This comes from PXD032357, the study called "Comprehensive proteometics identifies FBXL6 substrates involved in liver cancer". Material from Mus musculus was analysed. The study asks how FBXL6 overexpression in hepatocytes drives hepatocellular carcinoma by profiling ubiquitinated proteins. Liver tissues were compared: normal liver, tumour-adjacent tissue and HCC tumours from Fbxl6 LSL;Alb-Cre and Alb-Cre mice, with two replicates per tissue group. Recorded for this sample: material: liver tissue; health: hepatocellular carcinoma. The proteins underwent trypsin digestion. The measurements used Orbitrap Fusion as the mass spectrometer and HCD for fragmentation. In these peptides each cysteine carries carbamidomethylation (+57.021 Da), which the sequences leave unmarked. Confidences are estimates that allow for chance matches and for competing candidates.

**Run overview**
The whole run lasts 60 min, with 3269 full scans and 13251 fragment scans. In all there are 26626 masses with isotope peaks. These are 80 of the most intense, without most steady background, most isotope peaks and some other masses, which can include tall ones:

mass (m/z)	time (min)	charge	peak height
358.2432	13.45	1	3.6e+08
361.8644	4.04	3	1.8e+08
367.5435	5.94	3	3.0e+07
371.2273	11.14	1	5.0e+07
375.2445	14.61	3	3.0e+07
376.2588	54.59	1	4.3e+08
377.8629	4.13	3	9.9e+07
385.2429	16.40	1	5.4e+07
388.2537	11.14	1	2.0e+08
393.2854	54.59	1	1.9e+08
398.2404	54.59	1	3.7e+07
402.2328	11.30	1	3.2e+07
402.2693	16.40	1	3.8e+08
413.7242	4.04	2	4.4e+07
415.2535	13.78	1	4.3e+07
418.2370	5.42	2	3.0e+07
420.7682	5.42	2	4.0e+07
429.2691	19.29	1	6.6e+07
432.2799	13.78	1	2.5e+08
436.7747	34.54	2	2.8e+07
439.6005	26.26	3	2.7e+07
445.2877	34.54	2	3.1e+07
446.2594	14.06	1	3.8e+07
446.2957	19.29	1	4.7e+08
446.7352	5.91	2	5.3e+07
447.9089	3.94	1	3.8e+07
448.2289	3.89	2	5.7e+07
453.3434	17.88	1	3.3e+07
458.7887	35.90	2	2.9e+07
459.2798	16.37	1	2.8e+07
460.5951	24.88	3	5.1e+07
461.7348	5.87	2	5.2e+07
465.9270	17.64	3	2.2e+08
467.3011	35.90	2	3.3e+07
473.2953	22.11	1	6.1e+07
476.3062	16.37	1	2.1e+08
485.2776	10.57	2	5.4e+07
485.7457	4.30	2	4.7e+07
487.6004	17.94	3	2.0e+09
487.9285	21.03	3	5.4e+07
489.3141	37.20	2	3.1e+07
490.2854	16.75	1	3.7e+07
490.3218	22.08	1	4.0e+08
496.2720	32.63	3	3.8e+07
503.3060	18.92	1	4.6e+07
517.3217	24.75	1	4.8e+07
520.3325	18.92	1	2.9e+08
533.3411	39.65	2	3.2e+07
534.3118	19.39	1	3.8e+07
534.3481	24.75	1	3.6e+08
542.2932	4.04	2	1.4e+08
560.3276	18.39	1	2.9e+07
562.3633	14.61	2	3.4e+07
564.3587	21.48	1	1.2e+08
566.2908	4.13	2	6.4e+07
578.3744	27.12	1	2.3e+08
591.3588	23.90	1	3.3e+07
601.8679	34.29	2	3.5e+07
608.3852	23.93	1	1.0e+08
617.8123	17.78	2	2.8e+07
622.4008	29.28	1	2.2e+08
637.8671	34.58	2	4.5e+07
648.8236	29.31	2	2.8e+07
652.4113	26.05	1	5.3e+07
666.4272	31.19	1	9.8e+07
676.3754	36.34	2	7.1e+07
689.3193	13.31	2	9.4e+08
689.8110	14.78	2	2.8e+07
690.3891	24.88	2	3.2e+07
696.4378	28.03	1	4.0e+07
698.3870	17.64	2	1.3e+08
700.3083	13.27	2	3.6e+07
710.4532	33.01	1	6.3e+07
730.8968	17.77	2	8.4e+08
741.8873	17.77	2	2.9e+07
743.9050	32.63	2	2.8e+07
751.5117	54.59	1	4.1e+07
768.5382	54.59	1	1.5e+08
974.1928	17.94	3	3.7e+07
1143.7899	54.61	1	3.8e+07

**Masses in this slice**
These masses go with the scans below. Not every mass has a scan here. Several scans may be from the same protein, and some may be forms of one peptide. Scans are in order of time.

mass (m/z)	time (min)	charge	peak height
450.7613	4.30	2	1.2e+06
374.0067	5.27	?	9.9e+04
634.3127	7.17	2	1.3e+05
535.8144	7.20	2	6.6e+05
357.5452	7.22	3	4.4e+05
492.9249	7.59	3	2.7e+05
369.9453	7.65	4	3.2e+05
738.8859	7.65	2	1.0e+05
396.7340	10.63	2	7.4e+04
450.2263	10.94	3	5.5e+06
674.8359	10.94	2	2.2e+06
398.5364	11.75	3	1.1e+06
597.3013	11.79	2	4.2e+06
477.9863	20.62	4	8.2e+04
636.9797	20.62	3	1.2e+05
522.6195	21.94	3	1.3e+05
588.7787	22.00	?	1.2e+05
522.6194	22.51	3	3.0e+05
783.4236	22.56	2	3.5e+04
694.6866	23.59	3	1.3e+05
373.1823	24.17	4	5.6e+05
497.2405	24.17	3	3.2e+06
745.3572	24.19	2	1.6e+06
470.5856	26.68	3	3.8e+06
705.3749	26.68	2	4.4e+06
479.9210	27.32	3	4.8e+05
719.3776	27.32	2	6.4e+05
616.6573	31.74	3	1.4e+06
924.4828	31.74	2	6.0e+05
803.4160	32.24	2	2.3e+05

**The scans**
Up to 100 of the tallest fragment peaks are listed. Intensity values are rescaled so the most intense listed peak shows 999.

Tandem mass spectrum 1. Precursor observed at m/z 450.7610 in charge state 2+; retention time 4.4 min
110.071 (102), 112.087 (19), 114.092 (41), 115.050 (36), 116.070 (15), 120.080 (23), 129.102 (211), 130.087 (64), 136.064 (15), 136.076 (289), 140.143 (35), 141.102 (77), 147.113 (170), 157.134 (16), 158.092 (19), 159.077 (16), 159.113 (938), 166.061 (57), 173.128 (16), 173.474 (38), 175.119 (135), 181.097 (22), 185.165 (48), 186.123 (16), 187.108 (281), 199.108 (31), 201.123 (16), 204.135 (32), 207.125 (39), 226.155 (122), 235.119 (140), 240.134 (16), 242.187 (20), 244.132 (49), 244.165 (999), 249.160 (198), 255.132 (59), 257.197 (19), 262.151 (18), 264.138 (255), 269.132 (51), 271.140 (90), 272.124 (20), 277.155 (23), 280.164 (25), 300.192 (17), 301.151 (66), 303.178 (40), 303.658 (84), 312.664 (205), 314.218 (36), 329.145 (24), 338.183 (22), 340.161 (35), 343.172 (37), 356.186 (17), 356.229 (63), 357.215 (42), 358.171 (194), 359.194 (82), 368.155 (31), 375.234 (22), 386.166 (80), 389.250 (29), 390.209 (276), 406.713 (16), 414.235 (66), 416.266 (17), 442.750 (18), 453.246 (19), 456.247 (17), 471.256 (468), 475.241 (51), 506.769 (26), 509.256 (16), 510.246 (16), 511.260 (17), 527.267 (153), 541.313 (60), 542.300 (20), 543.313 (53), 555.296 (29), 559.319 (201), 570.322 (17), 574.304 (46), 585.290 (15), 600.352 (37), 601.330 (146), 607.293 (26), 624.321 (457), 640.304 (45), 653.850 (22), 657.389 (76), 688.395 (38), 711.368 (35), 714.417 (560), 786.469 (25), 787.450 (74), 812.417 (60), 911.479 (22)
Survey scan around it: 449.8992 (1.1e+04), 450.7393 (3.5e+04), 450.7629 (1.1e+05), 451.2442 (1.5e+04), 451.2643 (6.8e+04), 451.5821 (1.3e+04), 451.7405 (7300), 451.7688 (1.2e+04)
Peaks accounted for:
244.165,y2
159.113,a2
714.417,y5
471.256,internal-LK(gg)D
187.108,b2
129.102,y1-H2O
147.113,y1
601.330,y4
226.155,y2-H2O
359.194,y3
130.087,y1-NH3
300.192,b3
570.322,internal-VLK(gg)D
Ranked matches: {"SVLK(gg)DPK": 0.98}
Protein: Cytochrome P450 2A4 (Cyp2a4, P15392) (or a close relative)

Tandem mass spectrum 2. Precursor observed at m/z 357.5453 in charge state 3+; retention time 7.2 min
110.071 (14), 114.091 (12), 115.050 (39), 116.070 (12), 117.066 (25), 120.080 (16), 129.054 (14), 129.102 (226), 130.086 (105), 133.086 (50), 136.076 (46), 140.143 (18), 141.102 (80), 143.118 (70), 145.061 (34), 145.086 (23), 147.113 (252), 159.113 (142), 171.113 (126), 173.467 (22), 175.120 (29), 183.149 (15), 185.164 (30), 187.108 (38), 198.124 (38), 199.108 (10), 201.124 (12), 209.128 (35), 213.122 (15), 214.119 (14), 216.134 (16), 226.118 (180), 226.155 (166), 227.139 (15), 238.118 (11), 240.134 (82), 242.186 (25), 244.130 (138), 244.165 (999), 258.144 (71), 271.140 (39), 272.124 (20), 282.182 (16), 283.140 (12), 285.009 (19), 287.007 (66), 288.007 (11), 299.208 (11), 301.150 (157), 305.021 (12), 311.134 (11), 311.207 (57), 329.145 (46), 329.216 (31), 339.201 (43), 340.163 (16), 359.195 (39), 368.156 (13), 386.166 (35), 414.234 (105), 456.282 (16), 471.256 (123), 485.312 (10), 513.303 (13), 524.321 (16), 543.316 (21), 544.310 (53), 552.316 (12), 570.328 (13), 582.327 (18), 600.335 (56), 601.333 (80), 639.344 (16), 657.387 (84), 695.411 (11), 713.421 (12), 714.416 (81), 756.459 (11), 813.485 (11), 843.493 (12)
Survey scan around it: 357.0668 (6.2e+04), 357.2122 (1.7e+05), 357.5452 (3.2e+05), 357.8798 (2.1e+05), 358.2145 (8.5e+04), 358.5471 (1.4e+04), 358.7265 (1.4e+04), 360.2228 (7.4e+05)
Relative to scan 1, this peptide measures about 170.11 Da heavier. Recurring here: that scan's y1, y2, y3, y4 and y5.
Peaks accounted for:
244.165,y2
147.113,y1
129.102,y1-H2O
226.118,internal-GSV-H2O
226.155,y2-H2O
159.113,internal-SV-CO
244.130,internal-GSV
171.113,b2
471.256,internal-LK(gg)D
414.234,b7^2
130.086,y1-NH3
240.134,b3-H2O
714.416,y5
601.333,y4
258.144,b3
143.118,a2
339.201,b4-H2O
359.195,y3
187.108,internal-SV
145.061,internal-GS
117.066,internal-GS-CO
227.139,y2-NH3
570.328,internal-VLK(gg)D
813.485,y6
695.411,b6-NH3
Ranked matches: {"LGSVLK(gg)DPK": 0.99}
Protein: Cytochrome P450 2A4 (Cyp2a4, P15392) (or a close relative)

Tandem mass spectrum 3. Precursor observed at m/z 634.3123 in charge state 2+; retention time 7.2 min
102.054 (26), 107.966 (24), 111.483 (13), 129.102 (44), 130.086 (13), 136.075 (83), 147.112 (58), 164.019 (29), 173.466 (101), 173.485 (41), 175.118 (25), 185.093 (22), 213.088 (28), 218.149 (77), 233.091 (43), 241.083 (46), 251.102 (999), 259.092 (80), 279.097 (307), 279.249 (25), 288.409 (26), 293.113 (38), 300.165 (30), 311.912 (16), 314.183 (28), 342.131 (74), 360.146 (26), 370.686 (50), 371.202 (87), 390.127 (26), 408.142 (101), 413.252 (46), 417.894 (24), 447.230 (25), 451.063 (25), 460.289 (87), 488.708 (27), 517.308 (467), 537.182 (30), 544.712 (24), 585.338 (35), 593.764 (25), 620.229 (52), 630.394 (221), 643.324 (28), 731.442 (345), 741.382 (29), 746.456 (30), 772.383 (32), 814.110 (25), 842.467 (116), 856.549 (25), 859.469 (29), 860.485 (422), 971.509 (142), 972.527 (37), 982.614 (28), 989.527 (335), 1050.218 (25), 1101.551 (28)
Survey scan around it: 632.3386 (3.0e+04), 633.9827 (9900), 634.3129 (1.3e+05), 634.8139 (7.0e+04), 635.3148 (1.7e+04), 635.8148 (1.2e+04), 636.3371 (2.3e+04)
Peaks accounted for:
251.102,a2
517.308,y4
860.485,y7
731.442,y6
989.527,y8
279.097,b2
630.394,y5
971.509,y8-H2O
842.467,y7-H2O
408.142,b3
460.289,y3
371.202,internal-GK(gg)A
136.075,Imm-Y
259.092,internal-EE
218.149,y2
147.112,y1
241.083,internal-EE-H2O
413.252,internal-IGK(gg)
129.102,y1-H2O
293.113,internal-YE
537.182,b4
300.165,internal-GK(gg)
314.183,internal-K(gg)A
390.127,b3-H2O
102.054,Imm-E
130.086,y1-NH3
Ranked matches: {"DYEETIGK(gg)AK": 0.99}
Protein: Alpha-aminoadipic semialdehyde dehydrogenase (Aldh7a1, Q9DBF1)

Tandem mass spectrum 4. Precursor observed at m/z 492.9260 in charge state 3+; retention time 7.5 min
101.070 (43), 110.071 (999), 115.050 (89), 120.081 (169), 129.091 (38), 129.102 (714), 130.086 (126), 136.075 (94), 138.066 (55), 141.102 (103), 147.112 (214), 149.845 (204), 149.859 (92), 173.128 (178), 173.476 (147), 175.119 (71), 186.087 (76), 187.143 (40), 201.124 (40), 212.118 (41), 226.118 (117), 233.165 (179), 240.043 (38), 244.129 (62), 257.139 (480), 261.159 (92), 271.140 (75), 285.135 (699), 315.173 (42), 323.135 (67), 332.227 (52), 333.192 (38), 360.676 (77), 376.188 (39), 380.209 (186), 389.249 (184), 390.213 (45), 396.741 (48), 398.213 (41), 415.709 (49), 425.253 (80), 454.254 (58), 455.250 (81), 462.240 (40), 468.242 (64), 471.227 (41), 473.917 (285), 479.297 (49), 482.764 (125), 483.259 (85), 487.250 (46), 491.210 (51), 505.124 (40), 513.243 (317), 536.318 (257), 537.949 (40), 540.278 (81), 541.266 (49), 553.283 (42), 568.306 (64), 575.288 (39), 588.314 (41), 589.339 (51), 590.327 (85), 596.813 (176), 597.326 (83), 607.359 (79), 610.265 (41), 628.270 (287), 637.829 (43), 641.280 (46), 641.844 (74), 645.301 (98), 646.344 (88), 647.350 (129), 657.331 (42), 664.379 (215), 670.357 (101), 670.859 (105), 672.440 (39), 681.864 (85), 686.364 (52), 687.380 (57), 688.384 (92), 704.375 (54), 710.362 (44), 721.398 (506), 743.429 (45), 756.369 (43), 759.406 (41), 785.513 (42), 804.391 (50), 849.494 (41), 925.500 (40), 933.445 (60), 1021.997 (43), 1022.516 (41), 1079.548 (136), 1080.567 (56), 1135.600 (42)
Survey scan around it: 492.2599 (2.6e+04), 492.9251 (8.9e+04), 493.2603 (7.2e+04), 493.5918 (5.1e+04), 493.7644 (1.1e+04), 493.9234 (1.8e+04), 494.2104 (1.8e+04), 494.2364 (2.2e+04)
Peaks accounted for:
110.071,Imm-H
129.102,y1-H2O
285.135,b2
721.398,y5
257.139,a2
513.243,b4
628.270,b5
536.318,y3
664.379,y4
147.112,y1
380.209,b3-H2O
389.249,y2
233.165,internal-FL-CO
596.813,y9^2
120.081,Imm-F
1079.548,y8
647.350,y4-NH3
130.086,y1-NH3
482.764,y7^2
670.859,y10^2 13C
670.357,y10^2
261.159,internal-FL
540.278,y8^2
425.253,y6^2
186.087,internal-GQ
244.129,internal-DK
704.375,y5-NH3
491.210,internal-FLDD
487.250,prec-NH3^3
390.213,internal-FK(gg)
756.369,b6
101.070,Imm-Q
471.227,b8^2
398.213,b3
588.314,y9-NH3^2
849.494,y6
610.265,b5-H2O
376.188,internal-FLD
Ranked matches: {"HFLDDKGQFK(gg)K": 0.99}
Protein: Cytochrome P450 2A4 (Cyp2a4, P15392) (or a close relative)

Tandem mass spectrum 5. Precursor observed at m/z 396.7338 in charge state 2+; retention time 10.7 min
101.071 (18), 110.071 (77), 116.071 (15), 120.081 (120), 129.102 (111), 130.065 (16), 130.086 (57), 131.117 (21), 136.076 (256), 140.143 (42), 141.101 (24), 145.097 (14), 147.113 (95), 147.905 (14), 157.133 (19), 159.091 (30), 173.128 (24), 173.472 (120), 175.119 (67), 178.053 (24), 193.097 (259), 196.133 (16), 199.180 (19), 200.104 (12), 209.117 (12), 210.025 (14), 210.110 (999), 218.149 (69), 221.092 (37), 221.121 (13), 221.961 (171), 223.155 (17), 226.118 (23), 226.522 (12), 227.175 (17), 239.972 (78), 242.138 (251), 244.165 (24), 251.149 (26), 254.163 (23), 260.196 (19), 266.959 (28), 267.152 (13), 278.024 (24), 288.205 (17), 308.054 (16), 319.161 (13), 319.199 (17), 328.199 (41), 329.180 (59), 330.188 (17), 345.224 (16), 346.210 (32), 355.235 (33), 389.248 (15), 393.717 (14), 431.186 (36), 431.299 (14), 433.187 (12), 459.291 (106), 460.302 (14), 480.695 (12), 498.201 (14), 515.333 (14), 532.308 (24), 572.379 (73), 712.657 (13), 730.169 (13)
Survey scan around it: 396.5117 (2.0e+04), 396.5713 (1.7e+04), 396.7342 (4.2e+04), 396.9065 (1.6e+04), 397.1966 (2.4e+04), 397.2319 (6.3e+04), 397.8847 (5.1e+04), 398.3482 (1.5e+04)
Peaks accounted for:
193.097,a2
136.076,Imm-Y
129.102,y1-H2O
459.291,y4
147.113,y1
572.379,y5
218.149,y2
329.180,y3-NH3
130.086,y1-NH3
328.199,y3-H2O
221.092,b2
355.235,internal-ILQ
346.210,y3
101.071,Imm-Q
Ranked matches: {"GYILQAK": 0.90}
Protein: Glutamate--cysteine ligase regulatory subunit (Gclm, O09172)

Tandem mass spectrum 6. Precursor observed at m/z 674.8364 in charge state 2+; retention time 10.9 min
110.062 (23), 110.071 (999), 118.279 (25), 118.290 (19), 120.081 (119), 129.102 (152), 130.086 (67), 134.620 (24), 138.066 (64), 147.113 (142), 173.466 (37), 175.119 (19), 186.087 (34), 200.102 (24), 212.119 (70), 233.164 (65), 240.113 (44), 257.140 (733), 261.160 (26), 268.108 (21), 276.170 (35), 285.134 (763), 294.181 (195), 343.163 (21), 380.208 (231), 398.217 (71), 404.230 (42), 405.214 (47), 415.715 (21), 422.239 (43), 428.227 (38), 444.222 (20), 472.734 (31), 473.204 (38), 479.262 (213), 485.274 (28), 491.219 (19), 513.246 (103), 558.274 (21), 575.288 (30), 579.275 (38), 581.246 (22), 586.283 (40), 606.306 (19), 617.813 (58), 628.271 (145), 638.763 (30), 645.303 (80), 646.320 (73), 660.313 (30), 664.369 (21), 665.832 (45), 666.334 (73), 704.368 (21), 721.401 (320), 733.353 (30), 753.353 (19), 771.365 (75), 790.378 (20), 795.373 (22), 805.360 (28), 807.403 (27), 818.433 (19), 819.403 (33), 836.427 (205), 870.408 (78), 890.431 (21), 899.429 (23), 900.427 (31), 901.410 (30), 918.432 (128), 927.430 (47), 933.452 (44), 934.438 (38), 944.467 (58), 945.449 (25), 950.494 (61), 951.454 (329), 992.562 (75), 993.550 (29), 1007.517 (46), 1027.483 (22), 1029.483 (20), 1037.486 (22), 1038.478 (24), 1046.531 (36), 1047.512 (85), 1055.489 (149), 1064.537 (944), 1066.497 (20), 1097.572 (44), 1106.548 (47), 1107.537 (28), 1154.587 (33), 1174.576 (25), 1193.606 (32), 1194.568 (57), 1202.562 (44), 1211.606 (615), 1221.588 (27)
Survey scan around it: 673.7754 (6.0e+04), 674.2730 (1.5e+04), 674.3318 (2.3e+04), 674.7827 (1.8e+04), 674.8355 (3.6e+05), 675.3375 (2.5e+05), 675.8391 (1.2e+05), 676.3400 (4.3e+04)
Against scan 4, the neutral mass is about 128.10 Da lighter. Shared peaks include scan 4's b2, b3, b4, b5 and y1. Shifted by that mass, divided by the ion's charge: that scan's y6 to 721.401 (y5 here), y8 to 951.454 (y7 here), y10^2 to 606.306 (y9^2 here).
Peaks accounted for:
110.071,Imm-H
1064.537,y8
285.134,b2
257.140,a2
1211.606,y9
951.454,y7
721.401,y5
380.208,b3-H2O
479.262,y4
836.427,y6
294.181,y2
129.102,y1-H2O
1055.489,b8
628.271,b5
147.113,y1
120.081,Imm-F
513.246,b4
1047.512,y8-NH3
870.408,b6
666.334,prec-H2O^2 13C
398.217,b3
130.086,y1-NH3
233.164,internal-FL-CO
1194.568,y9-NH3
927.430,b7
405.214,y3-NH3
665.832,prec-H2O^2
1202.562,b9
422.239,y3
404.230,y3-H2O
586.283,internal-LDDK(gg)
428.227,internal-K(gg)GQ
1046.531,y8-H2O
276.170,y2-H2O
186.087,internal-GQ
819.403,y6-NH3
261.160,internal-FL
1037.486,b8-H2O
704.368,y5-NH3
606.306,y9^2
Ranked matches: {"HFLDDK(gg)GQFK": 0.99}
Protein: Cytochrome P450 2A4 (Cyp2a4, P15392) (or a close relative)

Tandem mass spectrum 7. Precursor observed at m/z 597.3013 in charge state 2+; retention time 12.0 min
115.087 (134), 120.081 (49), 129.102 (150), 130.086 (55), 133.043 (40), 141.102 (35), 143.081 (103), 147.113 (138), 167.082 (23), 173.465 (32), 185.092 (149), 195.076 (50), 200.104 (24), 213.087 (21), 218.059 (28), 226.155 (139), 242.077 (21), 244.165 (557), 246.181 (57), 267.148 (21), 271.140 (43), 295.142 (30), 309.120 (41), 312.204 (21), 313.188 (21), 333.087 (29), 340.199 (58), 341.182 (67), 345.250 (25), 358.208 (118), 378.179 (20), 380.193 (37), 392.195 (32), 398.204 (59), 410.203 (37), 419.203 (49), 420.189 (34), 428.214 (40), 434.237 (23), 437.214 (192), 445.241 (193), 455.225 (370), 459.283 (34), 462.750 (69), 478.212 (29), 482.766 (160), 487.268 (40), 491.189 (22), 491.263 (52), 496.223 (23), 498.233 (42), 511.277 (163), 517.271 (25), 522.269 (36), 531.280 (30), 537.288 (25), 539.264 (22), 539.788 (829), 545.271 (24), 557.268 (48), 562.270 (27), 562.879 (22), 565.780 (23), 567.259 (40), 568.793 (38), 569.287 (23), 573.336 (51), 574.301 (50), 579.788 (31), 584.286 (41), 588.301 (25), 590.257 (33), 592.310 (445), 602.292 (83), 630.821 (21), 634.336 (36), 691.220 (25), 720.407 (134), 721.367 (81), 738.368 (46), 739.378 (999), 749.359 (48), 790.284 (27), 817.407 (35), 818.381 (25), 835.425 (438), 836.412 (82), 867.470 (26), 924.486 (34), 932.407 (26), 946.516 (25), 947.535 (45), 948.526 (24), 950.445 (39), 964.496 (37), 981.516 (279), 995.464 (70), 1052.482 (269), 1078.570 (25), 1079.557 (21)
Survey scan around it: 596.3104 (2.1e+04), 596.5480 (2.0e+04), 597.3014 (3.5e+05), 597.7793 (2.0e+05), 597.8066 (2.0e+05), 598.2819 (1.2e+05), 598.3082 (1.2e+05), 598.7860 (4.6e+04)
Peaks accounted for:
739.378,y6
539.788,y8^2
244.165,y2
592.310,y5
455.225,b3
981.516,y7
445.241,y4
437.214,b3-H2O
129.102,y1-H2O
185.092,a2
226.155,y2-H2O
147.113,y1
358.208,y3
602.292,b4
721.367,y6-H2O
341.182,y3-NH3
340.199,y3-H2O
130.086,y1-NH3
491.263,y7^2
195.076,b2-H2O
574.301,y5-H2O
120.081,Imm-F
749.359,b5
584.286,b4-H2O
487.268,internal-PK(gg)F
428.214,y4-NH3
950.445,b7
964.496,y7-NH3
634.336,internal-PK(gg)FF
295.142,internal-FF
588.301,prec-H2O^2
1078.570,y8
818.381,b6-H2O
496.223,internal-FFSN
267.148,internal-FF-CO
213.087,b2
Ranked matches: {"DPK(gg)FFSNPK": 0.99}
Protein: Cytochrome P450 2A4 (Cyp2a4, P15392) (or a close relative)

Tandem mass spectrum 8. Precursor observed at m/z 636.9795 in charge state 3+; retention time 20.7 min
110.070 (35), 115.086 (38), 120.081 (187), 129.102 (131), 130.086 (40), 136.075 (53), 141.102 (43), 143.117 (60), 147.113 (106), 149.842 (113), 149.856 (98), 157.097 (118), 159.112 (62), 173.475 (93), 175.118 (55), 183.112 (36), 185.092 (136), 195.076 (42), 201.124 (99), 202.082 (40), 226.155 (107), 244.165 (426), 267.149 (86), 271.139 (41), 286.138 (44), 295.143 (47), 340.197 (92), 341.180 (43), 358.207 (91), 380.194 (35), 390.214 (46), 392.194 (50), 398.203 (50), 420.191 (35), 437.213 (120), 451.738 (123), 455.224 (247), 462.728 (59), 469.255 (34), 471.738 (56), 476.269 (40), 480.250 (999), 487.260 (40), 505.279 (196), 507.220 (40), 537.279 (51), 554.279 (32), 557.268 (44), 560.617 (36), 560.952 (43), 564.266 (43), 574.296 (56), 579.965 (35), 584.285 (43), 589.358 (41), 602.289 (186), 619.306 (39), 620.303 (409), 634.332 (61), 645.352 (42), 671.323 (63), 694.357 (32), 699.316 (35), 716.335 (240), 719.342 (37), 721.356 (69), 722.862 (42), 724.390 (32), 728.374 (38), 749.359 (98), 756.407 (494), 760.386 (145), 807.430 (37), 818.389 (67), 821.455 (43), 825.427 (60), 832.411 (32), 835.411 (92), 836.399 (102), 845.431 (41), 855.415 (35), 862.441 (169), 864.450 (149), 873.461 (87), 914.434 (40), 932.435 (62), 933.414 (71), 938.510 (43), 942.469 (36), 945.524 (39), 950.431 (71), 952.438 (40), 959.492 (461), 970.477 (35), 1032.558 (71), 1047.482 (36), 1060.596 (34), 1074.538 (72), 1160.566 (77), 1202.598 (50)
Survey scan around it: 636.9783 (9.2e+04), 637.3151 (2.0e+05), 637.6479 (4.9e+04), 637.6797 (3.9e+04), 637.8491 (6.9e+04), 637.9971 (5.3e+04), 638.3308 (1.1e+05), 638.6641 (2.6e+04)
Compared with scan 7, the neutral mass is about 715.33 Da heavier. The peaks in common include scan 7's b3, b4, b5, b7, y1, y2 and y3. Moved by the same mass: that scan's y4 to 1160.566 (y9 here).
Peaks accounted for:
480.250,y7^2
959.492,y7
244.165,y2
620.303,y5
455.224,b3
716.335,internal-PK(gg)DFN
505.279,y4
120.081,Imm-F
602.289,b4
862.441,y6
185.092,a2
129.102,y1-H2O
437.213,b3-H2O
226.155,y2-H2O
147.113,y1
836.399,b6
749.359,b5
340.197,y3-H2O
835.411,internal-PK(gg)FFSN
358.207,y3
267.149,internal-FF-CO
1160.566,y9
933.414,b7-NH3
950.431,b7
818.389,b6-H2O
634.332,internal-PK(gg)FF
471.738,y7-NH3^2
574.296,a4
537.279,internal-K(gg)FF
295.143,internal-FF
390.214,internal-K(gg)F
341.180,y3-NH3
584.285,b4-H2O
195.076,b2-H2O
202.082,internal-SN
130.086,y1-NH3
719.342,y11-NH3^2
1047.482,b8
942.469,y7-NH3
Ranked matches: {"DPK(gg)FFSNPK(gg)DFNPK": 0.85}
Protein: Cytochrome P450 2A4 (Cyp2a4, P15392) (or a close relative)

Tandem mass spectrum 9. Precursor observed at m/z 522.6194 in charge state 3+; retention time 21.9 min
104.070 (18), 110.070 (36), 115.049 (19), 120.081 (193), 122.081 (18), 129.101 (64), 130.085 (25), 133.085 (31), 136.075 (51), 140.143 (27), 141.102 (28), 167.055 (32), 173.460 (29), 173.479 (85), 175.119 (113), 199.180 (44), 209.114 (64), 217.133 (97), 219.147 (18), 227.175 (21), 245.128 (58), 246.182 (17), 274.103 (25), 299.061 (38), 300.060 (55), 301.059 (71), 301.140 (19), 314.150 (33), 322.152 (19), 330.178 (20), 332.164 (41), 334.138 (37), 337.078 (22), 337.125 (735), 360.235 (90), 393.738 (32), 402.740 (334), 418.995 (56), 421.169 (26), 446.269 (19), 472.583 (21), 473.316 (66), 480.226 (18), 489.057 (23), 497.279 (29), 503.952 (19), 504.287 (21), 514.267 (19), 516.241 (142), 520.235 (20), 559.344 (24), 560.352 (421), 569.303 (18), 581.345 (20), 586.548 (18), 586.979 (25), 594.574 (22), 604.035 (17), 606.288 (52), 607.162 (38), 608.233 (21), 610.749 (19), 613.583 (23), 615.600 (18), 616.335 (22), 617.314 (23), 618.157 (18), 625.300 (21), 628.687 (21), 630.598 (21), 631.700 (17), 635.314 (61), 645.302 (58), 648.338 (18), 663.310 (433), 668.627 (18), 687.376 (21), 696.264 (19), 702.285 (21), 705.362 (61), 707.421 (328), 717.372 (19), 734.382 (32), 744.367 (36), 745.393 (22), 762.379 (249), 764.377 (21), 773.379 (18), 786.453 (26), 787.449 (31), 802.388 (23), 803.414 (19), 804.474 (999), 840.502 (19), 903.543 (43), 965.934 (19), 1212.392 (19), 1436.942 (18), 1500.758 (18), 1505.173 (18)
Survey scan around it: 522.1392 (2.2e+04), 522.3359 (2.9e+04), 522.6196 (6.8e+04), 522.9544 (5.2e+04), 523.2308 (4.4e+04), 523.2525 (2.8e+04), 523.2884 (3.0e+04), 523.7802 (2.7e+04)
Peaks accounted for:
804.474,y7
663.310,b5
560.352,y5
402.740,y7^2
707.421,y6
762.379,b6
120.081,Imm-F
516.241,b4
175.119,y1
217.133,internal-PF-CO
360.235,y3
473.316,y4
635.314,a5
645.302,b5-H2O
245.128,internal-PF
903.543,y8
332.164,internal-PFS
334.138,internal-DAF
744.367,b6-H2O
314.150,internal-PFS-H2O
734.382,a6
393.738,y7-H2O^2
787.449,y7-NH3
421.169,internal-SDAF
274.103,internal-SDA
330.178,b2
Ranked matches: {"K(gg)SDAFVPFSIGKR": 0.99}
Protein: Cytochrome P450 2A4 (Cyp2a4, P15392)

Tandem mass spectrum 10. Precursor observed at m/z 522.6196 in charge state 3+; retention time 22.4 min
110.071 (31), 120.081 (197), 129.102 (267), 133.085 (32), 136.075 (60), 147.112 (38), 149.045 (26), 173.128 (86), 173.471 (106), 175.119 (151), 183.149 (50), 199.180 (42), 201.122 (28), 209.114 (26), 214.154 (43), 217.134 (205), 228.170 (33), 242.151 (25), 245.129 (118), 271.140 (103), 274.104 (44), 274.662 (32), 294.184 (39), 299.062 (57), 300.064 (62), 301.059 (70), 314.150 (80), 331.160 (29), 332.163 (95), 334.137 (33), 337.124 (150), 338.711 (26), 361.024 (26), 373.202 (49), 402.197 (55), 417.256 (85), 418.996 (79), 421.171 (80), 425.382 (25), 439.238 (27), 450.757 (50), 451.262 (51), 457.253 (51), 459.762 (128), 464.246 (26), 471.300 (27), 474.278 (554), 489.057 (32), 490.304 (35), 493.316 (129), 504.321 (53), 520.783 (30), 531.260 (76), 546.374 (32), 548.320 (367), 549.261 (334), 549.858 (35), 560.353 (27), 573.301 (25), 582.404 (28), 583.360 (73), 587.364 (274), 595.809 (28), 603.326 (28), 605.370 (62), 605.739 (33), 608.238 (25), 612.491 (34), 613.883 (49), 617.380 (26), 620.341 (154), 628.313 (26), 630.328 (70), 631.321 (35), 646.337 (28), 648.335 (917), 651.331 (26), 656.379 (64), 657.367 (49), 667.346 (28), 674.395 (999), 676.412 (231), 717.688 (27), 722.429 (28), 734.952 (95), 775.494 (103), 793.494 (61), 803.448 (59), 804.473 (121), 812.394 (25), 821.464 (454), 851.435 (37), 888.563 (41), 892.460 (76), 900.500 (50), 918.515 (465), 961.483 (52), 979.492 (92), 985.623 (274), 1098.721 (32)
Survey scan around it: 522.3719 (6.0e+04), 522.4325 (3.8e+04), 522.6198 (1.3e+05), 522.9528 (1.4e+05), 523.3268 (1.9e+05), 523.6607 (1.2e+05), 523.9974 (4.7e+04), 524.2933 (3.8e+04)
Peaks accounted for:
674.395,y5
648.335,b6
474.278,y3
918.515,y7
821.464,y6
549.261,b5
587.364,y4
217.134,internal-PF-CO
120.081,Imm-F
620.341,a6
175.119,y1
459.762,y7^2
245.129,internal-PF
332.163,internal-PFS
979.492,b9
173.128,internal-SI-CO
417.256,y2
314.150,internal-PFS-H2O
421.171,internal-SDAF
892.460,b8
531.260,b5-H2O
630.328,b6-H2O
656.379,y5-H2O
803.448,y6-H2O
402.197,b4
961.483,b9-H2O
457.253,y3-NH3
451.262,y7-H2O^2 13C
900.500,y7-H2O
450.757,y7-H2O^2
657.367,y5-NH3
373.202,b7^2
274.104,internal-SDA
294.184,y4^2
334.137,internal-DAF
331.160,b3
201.122,internal-SI
667.346,y11-NH3^2
Ranked matches: {"KSDAFVPFSIGK(gg)R": 0.99}
Protein: Cytochrome P450 2A4 (Cyp2a4, P15392)

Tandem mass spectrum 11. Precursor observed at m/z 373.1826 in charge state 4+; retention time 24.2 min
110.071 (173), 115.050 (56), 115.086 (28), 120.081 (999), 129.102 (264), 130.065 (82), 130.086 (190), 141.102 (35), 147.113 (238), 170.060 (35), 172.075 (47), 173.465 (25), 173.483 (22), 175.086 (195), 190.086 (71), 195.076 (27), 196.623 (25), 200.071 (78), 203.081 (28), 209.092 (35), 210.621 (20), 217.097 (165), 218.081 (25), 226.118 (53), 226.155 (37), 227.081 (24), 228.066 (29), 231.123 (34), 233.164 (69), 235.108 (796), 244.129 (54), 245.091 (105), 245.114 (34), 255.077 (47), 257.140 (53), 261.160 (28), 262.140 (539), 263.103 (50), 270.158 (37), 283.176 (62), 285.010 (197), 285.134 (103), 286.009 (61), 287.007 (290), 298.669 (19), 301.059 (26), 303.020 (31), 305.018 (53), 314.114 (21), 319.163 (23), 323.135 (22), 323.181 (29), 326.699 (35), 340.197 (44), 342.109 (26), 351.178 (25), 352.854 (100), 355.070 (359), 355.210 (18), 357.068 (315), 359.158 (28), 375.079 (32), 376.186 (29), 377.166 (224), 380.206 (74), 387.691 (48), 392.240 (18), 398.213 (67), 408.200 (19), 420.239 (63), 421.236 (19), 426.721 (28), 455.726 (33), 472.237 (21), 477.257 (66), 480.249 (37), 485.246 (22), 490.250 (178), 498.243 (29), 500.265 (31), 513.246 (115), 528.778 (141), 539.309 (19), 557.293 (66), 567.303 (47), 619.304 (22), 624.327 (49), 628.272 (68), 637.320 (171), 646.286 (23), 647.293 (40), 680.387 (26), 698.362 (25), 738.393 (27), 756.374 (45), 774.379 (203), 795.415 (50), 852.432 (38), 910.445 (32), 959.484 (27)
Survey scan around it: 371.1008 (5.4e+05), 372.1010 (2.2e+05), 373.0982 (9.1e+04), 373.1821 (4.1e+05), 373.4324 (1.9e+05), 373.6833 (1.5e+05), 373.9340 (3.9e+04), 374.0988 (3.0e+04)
Peaks accounted for:
120.081,Imm-F
235.108,a2
262.140,y2
129.102,y1-H2O
147.113,y1
377.166,y3
774.379,y6
130.086,y1-NH3
490.250,y4
110.071,Imm-H
637.320,y5
513.246,internal-HFLD
245.091,b2-H2O
285.134,b6^3
380.206,internal-K(gg)H
233.164,internal-FL-CO
477.257,internal-PK(gg)H
557.293,y8^2
244.129,y2-H2O
263.103,b2
624.327,internal-PK(gg)HF
387.691,y6^2
756.374,y6-H2O
340.197,internal-PK(gg)
852.432,internal-PK(gg)HFLD
245.114,y2-NH3
376.186,internal-FLD
261.160,internal-FL
359.158,y3-H2O
319.163,y5^2
619.304,y5-H2O
472.237,y4-H2O
Ranked matches: {"DFNPK(gg)HFLDDK": 0.99}
Protein: Cytochrome P450 2A4 (Cyp2a4, P15392) (or a close relative)

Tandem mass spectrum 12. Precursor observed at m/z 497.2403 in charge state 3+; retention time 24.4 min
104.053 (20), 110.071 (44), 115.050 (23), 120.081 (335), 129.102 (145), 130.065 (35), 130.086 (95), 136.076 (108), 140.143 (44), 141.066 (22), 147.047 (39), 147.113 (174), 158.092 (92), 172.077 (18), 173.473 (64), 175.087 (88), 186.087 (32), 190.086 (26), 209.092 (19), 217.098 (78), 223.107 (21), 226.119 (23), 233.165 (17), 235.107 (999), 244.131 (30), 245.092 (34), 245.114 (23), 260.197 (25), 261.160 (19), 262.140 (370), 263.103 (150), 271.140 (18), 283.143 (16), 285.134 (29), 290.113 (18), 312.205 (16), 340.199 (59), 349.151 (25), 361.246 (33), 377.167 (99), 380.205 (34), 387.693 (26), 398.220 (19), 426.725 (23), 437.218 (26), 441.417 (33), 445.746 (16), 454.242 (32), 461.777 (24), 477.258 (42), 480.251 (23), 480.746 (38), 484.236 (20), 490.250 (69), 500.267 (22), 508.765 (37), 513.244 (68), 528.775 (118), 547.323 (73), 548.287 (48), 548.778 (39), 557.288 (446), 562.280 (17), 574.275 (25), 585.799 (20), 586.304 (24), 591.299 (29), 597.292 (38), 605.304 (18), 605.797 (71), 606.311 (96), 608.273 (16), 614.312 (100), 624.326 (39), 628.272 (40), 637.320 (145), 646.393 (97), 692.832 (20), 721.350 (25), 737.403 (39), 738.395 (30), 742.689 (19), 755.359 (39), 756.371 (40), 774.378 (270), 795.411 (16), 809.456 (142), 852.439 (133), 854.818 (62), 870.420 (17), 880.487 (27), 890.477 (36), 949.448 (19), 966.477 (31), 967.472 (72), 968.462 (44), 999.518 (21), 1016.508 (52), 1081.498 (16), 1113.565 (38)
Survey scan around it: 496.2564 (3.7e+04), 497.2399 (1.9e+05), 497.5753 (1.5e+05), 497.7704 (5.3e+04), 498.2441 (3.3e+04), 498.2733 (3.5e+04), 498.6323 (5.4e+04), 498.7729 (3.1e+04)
Same neutral mass as scan 11, in a different charge state and at about the same time. Shared peaks include scan 11's b2, y1, y2, y3, y4, y5, y6 and y6^2.
Peaks accounted for:
235.107,a2
262.140,y2
120.081,Imm-F
774.378,y6
147.113,y1
263.103,b2
129.102,y1-H2O
637.320,y5
852.439,internal-PK(gg)HFLD
614.312,y9^2
377.167,y3
130.086,y1-NH3
490.250,y4
513.244,internal-HFLD
340.199,internal-PK(gg)
1016.508,y7
548.287,y8-H2O^2
110.071,Imm-H
477.258,internal-PK(gg)H
756.371,y6-H2O
548.778,y8-NH3^2
624.326,internal-PK(gg)HF
1113.565,b8
508.765,y7^2
380.205,internal-K(gg)H
245.092,b2-H2O
454.242,internal-NPK(gg)
244.131,y2-H2O
285.134,internal-HF
591.299,internal-NPK(gg)H
387.693,y6^2
349.151,a3
245.114,y2-NH3
261.160,internal-FL
398.220,internal-HFL
605.304,y9-H2O^2
233.165,internal-FL-CO
312.205,internal-PK(gg)-CO
Ranked matches: {"DFNPK(gg)HFLDDK": 0.99}
Protein: Cytochrome P450 2A4 (Cyp2a4, P15392) (or a close relative)

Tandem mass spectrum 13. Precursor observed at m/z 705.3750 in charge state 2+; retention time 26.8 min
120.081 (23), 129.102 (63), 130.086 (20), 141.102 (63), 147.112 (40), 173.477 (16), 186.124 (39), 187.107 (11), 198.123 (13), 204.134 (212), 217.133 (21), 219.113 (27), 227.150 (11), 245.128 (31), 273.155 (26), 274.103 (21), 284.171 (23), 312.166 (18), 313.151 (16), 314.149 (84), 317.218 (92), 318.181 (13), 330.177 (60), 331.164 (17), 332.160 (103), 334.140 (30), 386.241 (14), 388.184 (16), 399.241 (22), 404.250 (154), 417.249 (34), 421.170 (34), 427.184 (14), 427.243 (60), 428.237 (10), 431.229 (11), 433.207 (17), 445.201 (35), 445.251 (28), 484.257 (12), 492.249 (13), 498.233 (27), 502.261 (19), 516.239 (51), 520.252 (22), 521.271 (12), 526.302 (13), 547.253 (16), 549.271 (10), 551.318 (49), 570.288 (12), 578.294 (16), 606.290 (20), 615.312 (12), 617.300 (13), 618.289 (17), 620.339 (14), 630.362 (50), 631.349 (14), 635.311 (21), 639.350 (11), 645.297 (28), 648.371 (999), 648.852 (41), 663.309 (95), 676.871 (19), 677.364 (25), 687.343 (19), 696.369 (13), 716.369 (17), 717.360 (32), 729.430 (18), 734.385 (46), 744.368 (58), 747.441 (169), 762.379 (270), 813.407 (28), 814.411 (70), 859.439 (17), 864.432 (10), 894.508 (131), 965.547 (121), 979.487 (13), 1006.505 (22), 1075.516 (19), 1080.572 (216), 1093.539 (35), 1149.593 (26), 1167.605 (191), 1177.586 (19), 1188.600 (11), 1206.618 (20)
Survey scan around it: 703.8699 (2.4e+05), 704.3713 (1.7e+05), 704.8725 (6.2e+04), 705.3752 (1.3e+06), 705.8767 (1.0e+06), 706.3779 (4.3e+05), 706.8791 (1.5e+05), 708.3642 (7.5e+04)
Compared with scan 9, the neutral mass is about 156.10 Da lighter. Recurring here: scan 9's b2, b4, b5 and b6. Moved by the same mass: scan 9's y3 to 204.134 (y2 here), y4 to 317.218 (y3 here), y5 to 404.250 (y4 here), y6 to 551.318 (y5 here), y7 to 648.371 (y6 here).
Peaks accounted for:
648.371,y6
762.379,b6
1080.572,y10
204.134,y2
1167.605,y11
747.441,y7
404.250,y4
894.508,y8
965.547,y9
332.160,internal-PFS
663.309,b5
317.218,y3
314.149,internal-PFS-H2O
129.102,y1-H2O
330.177,b2
744.368,b6-H2O
516.239,b4
630.362,y6-H2O
551.318,y5
734.385,a6
147.112,y1
186.124,y2-H2O
1093.539,b9
445.201,b3
421.170,internal-SDAF
245.128,internal-PF
334.140,internal-DAF
645.297,b5-H2O
498.233,b4-H2O
219.113,internal-AF
1149.593,y11-H2O
120.081,Imm-F
1006.505,b8
217.133,internal-PF-CO
274.103,internal-SDA
635.311,a5
130.086,y1-NH3
1206.618,b10
1075.516,b9-H2O
312.166,b2-H2O
729.430,y7-H2O
859.439,b7
433.207,internal-DAFV
313.151,b2-NH3
386.241,y4-H2O
631.349,y6-NH3
696.369,prec-H2O^2
318.181,internal-AFV
1188.600,b10-H2O
187.107,y2-NH3
431.229,internal-VPFS
Ranked matches: {"K(gg)SDAFVPFSIGK": 0.99}
Protein: Cytochrome P450 2A4 (Cyp2a4, P15392)

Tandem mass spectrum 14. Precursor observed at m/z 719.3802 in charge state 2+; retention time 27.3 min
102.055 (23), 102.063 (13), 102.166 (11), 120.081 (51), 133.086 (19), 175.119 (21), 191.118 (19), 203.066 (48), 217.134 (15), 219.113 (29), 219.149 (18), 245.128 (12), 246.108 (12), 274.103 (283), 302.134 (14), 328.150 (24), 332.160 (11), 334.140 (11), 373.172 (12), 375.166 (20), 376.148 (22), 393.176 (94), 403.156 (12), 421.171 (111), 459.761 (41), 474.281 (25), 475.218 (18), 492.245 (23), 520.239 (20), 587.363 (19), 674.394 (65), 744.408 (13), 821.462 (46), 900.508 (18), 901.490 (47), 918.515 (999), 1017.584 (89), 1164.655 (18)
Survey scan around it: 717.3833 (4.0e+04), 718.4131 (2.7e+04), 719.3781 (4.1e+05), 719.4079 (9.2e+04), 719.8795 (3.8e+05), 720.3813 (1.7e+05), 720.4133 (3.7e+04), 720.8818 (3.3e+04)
Relative to scan 10, this peptide measures about 128.09 Da lighter. The peaks in common include that scan's y1, y3, y4, y5, y6, y7 and y7^2. Moved by the same mass: scan 10's b3 to 203.066 (b2 here), b4 to 274.103 (b3 here), b5 to 421.171 (b4 here), b6 to 520.239 (b5 here).
Peaks accounted for:
918.515,y7
274.103,b3
421.171,b4
393.176,a4
1017.584,y8
674.394,y5
120.081,Imm-F
203.066,b2
901.490,y7-NH3
821.462,y6
459.761,y7^2
219.113,internal-AF
474.281,y3
492.245,a5
175.119,y1
520.239,b5
587.363,y4
191.118,internal-AF-CO
900.508,y7-H2O
1164.655,y9
217.134,internal-PF-CO
744.408,internal-PFSIGK(gg)
245.128,internal-PF
246.108,a3
334.140,internal-DAF
332.160,internal-PFS
Ranked matches: {"SDAFVPFSIGK(gg)R": 0.99}
Protein: Cytochrome P450 2A4 (Cyp2a4, P15392)

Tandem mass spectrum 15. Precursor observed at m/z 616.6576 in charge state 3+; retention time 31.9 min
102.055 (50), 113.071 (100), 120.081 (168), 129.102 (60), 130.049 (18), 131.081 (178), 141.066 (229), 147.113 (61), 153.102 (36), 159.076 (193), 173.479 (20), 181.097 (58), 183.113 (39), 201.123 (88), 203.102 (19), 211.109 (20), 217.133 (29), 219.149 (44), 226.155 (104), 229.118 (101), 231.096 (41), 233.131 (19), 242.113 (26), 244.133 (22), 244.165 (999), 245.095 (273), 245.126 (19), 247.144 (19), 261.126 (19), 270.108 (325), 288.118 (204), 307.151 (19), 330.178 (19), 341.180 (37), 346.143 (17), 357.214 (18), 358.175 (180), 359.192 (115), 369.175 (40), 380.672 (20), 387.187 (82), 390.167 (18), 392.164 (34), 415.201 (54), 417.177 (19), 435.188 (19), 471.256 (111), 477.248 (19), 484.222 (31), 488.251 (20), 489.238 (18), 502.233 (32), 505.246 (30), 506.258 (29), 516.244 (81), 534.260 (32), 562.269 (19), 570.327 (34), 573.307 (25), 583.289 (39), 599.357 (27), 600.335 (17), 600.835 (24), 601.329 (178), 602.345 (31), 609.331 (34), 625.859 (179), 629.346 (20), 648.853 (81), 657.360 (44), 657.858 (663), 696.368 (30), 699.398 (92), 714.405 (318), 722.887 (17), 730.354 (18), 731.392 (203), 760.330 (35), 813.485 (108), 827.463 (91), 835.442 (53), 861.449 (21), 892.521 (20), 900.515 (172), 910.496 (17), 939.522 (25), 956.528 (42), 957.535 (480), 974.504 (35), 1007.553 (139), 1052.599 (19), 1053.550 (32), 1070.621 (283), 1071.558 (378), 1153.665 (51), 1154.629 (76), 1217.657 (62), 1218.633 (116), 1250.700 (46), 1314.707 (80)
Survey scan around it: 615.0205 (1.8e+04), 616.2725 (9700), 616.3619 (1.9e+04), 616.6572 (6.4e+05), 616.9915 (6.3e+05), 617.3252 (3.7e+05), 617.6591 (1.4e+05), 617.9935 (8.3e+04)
Against scan 2, this peptide measures about 777.34 Da heavier. Recurring here: scan 2's y1, y2, y3, y4 and y6.
Peaks accounted for:
244.165,y2
657.858,y11^2
957.535,y8
270.108,b3-H2O
1070.621,y9
245.095,internal-PM(ox)
141.066,b2-H2O
288.118,b3
731.392,y12^2
159.076,b2
625.859,y11-CH4SO^2
601.329,y4
131.081,a2
900.515,y7
120.081,Imm-F
359.192,y3
471.256,internal-LK(gg)D
813.485,y6
226.155,y2-H2O
229.118,internal-EV
201.123,internal-EV-CO
387.187,b4
516.244,b5-H2O
648.853,y11-H2O^2
1314.707,y11
1217.657,y10
147.113,y1
129.102,y1-H2O
415.201,internal-PM(ox)LG
102.055,Imm-E
219.149,internal-VF-CO
231.096,internal-TE
369.175,b4-H2O
341.180,y3-H2O
760.330,b7-H2O
609.331,y10^2
392.164,internal-FPM(ox)
570.327,internal-VLK(gg)D
502.233,internal-PM(ox)LGS
534.260,b5
505.246,internal-FPM(ox)L
506.258,a5
217.133,internal-FP-CO
939.522,y8-H2O
211.109,internal-EV-H2O
247.144,internal-VF
203.102,internal-TE-CO
245.126,internal-FP
1052.599,y9-H2O
261.126,internal-M(ox)L
233.131,internal-M(ox)L-CO
357.214,internal-LGSV
Ranked matches: {"GTEVFPM(ox)LGSVLK(gg)DPK": 0.99}
Protein: Cytochrome P450 2A4 (Cyp2a4, P15392) (or a close relative)

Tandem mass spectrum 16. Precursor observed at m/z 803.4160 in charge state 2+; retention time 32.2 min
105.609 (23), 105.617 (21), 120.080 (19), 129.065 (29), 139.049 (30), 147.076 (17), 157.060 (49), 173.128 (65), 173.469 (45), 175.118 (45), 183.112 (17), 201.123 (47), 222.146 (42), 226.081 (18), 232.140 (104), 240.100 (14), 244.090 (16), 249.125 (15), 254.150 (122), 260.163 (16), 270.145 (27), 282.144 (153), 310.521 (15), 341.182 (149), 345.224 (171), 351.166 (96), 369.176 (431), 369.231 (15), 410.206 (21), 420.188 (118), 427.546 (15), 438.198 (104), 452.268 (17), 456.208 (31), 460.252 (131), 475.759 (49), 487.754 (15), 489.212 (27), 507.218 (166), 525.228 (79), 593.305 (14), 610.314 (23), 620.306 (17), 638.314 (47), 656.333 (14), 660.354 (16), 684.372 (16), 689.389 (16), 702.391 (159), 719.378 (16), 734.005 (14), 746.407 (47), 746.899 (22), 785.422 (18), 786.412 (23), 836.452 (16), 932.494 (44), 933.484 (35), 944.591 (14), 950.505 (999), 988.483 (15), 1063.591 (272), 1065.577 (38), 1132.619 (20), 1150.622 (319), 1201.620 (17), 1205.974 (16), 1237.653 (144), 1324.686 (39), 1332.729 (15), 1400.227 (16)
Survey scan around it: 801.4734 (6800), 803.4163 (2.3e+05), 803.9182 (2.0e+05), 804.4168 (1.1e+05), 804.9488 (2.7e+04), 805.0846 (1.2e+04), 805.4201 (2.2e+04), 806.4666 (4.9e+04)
Peaks accounted for:
950.505,y7
369.176,b4
1150.622,y9
1063.591,y8
345.224,y3
702.391,y5
282.144,b3
341.182,a4
1237.653,y10
460.252,y4
254.150,a3
438.198,b5-H2O
232.140,y2
351.166,b4-H2O
525.228,b6-H2O
173.128,internal-LS-CO
475.759,y7^2
201.123,internal-LS
638.314,b7-H2O
175.118,y1
932.494,y7-H2O
1324.686,y11
933.484,y7-NH3
456.208,b5
786.412,y6-NH3
1132.619,y9-H2O
120.080,Imm-F
785.422,y6-H2O
183.112,internal-LS-H2O
684.372,y5-H2O
249.125,internal-FT
656.333,b7
Ranked matches: {"(pyro)-QGLSSSIFTK(gg)DLGR": 0.99}
Protein: Alpha-aminoadipic semialdehyde dehydrogenase (Aldh7a1, Q9DBF1)

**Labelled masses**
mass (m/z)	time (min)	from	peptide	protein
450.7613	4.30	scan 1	SVLK(gg)DPK	Cyp2a4 (or a close relative)
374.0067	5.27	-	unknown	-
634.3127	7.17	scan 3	DYEETIGK(gg)AK	Aldh7a1
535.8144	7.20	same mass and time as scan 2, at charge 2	LGSVLK(gg)DPK	Cyp2a4 (or a close relative)
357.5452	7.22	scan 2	LGSVLK(gg)DPK	Cyp2a4 (or a close relative)
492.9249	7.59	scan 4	HFLDDKGQFK(gg)K	Cyp2a4 (or a close relative)
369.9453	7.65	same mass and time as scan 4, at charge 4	HFLDDKGQFK(gg)K	Cyp2a4 (or a close relative)
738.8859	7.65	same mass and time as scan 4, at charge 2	HFLDDKGQFK(gg)K	Cyp2a4 (or a close relative)
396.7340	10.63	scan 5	GYILQAK	Gclm
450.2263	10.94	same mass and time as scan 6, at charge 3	HFLDDK(gg)GQFK	Cyp2a4 (or a close relative)
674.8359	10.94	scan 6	HFLDDK(gg)GQFK	Cyp2a4 (or a close relative)
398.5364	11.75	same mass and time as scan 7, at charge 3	DPK(gg)FFSNPK	Cyp2a4 (or a close relative)
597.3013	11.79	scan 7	DPK(gg)FFSNPK	Cyp2a4 (or a close relative)
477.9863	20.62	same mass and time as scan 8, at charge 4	DPK(gg)FFSNPK(gg)DFNPK	Cyp2a4 (or a close relative)
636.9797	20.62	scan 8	DPK(gg)FFSNPK(gg)DFNPK	Cyp2a4 (or a close relative)
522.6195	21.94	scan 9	K(gg)SDAFVPFSIGKR	Cyp2a4
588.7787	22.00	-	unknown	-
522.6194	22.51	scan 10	KSDAFVPFSIGK(gg)R	Cyp2a4
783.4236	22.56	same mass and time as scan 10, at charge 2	KSDAFVPFSIGK(gg)R	Cyp2a4
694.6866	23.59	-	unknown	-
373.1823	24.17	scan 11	DFNPK(gg)HFLDDK	Cyp2a4 (or a close relative)
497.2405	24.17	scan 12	DFNPK(gg)HFLDDK	Cyp2a4 (or a close relative)
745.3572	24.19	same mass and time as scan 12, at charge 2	DFNPK(gg)HFLDDK	Cyp2a4 (or a close relative)
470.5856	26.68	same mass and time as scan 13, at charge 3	K(gg)SDAFVPFSIGK	Cyp2a4
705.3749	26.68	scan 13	K(gg)SDAFVPFSIGK	Cyp2a4
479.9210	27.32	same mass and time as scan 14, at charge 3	SDAFVPFSIGK(gg)R	Cyp2a4
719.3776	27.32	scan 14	SDAFVPFSIGK(gg)R	Cyp2a4
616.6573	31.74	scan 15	GTEVFPM(ox)LGSVLK(gg)DPK	Cyp2a4 (or a close relative)
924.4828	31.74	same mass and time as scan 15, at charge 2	GTEVFPM(ox)LGSVLK(gg)DPK	Cyp2a4 (or a close relative)
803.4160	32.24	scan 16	(pyro)-QGLSSSIFTK(gg)DLGR	Aldh7a1

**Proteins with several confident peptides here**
- Scans 1, 2, 4, 6, 7, 8, 9, 10, 11, 12, 13, 14 and 15: 11 peptides of Cytochrome P450 2A4 (Cyp2a4, P15392). These scans cover residues 388-437 of its 494 residues. 8 of the peptides could also come from a close relative.
- Scans 3 and 16: 2 peptides of Alpha-aminoadipic semialdehyde dehydrogenase (Aldh7a1, Q9DBF1). These scans cover residues 87-96 and 453-466 of its 539 residues.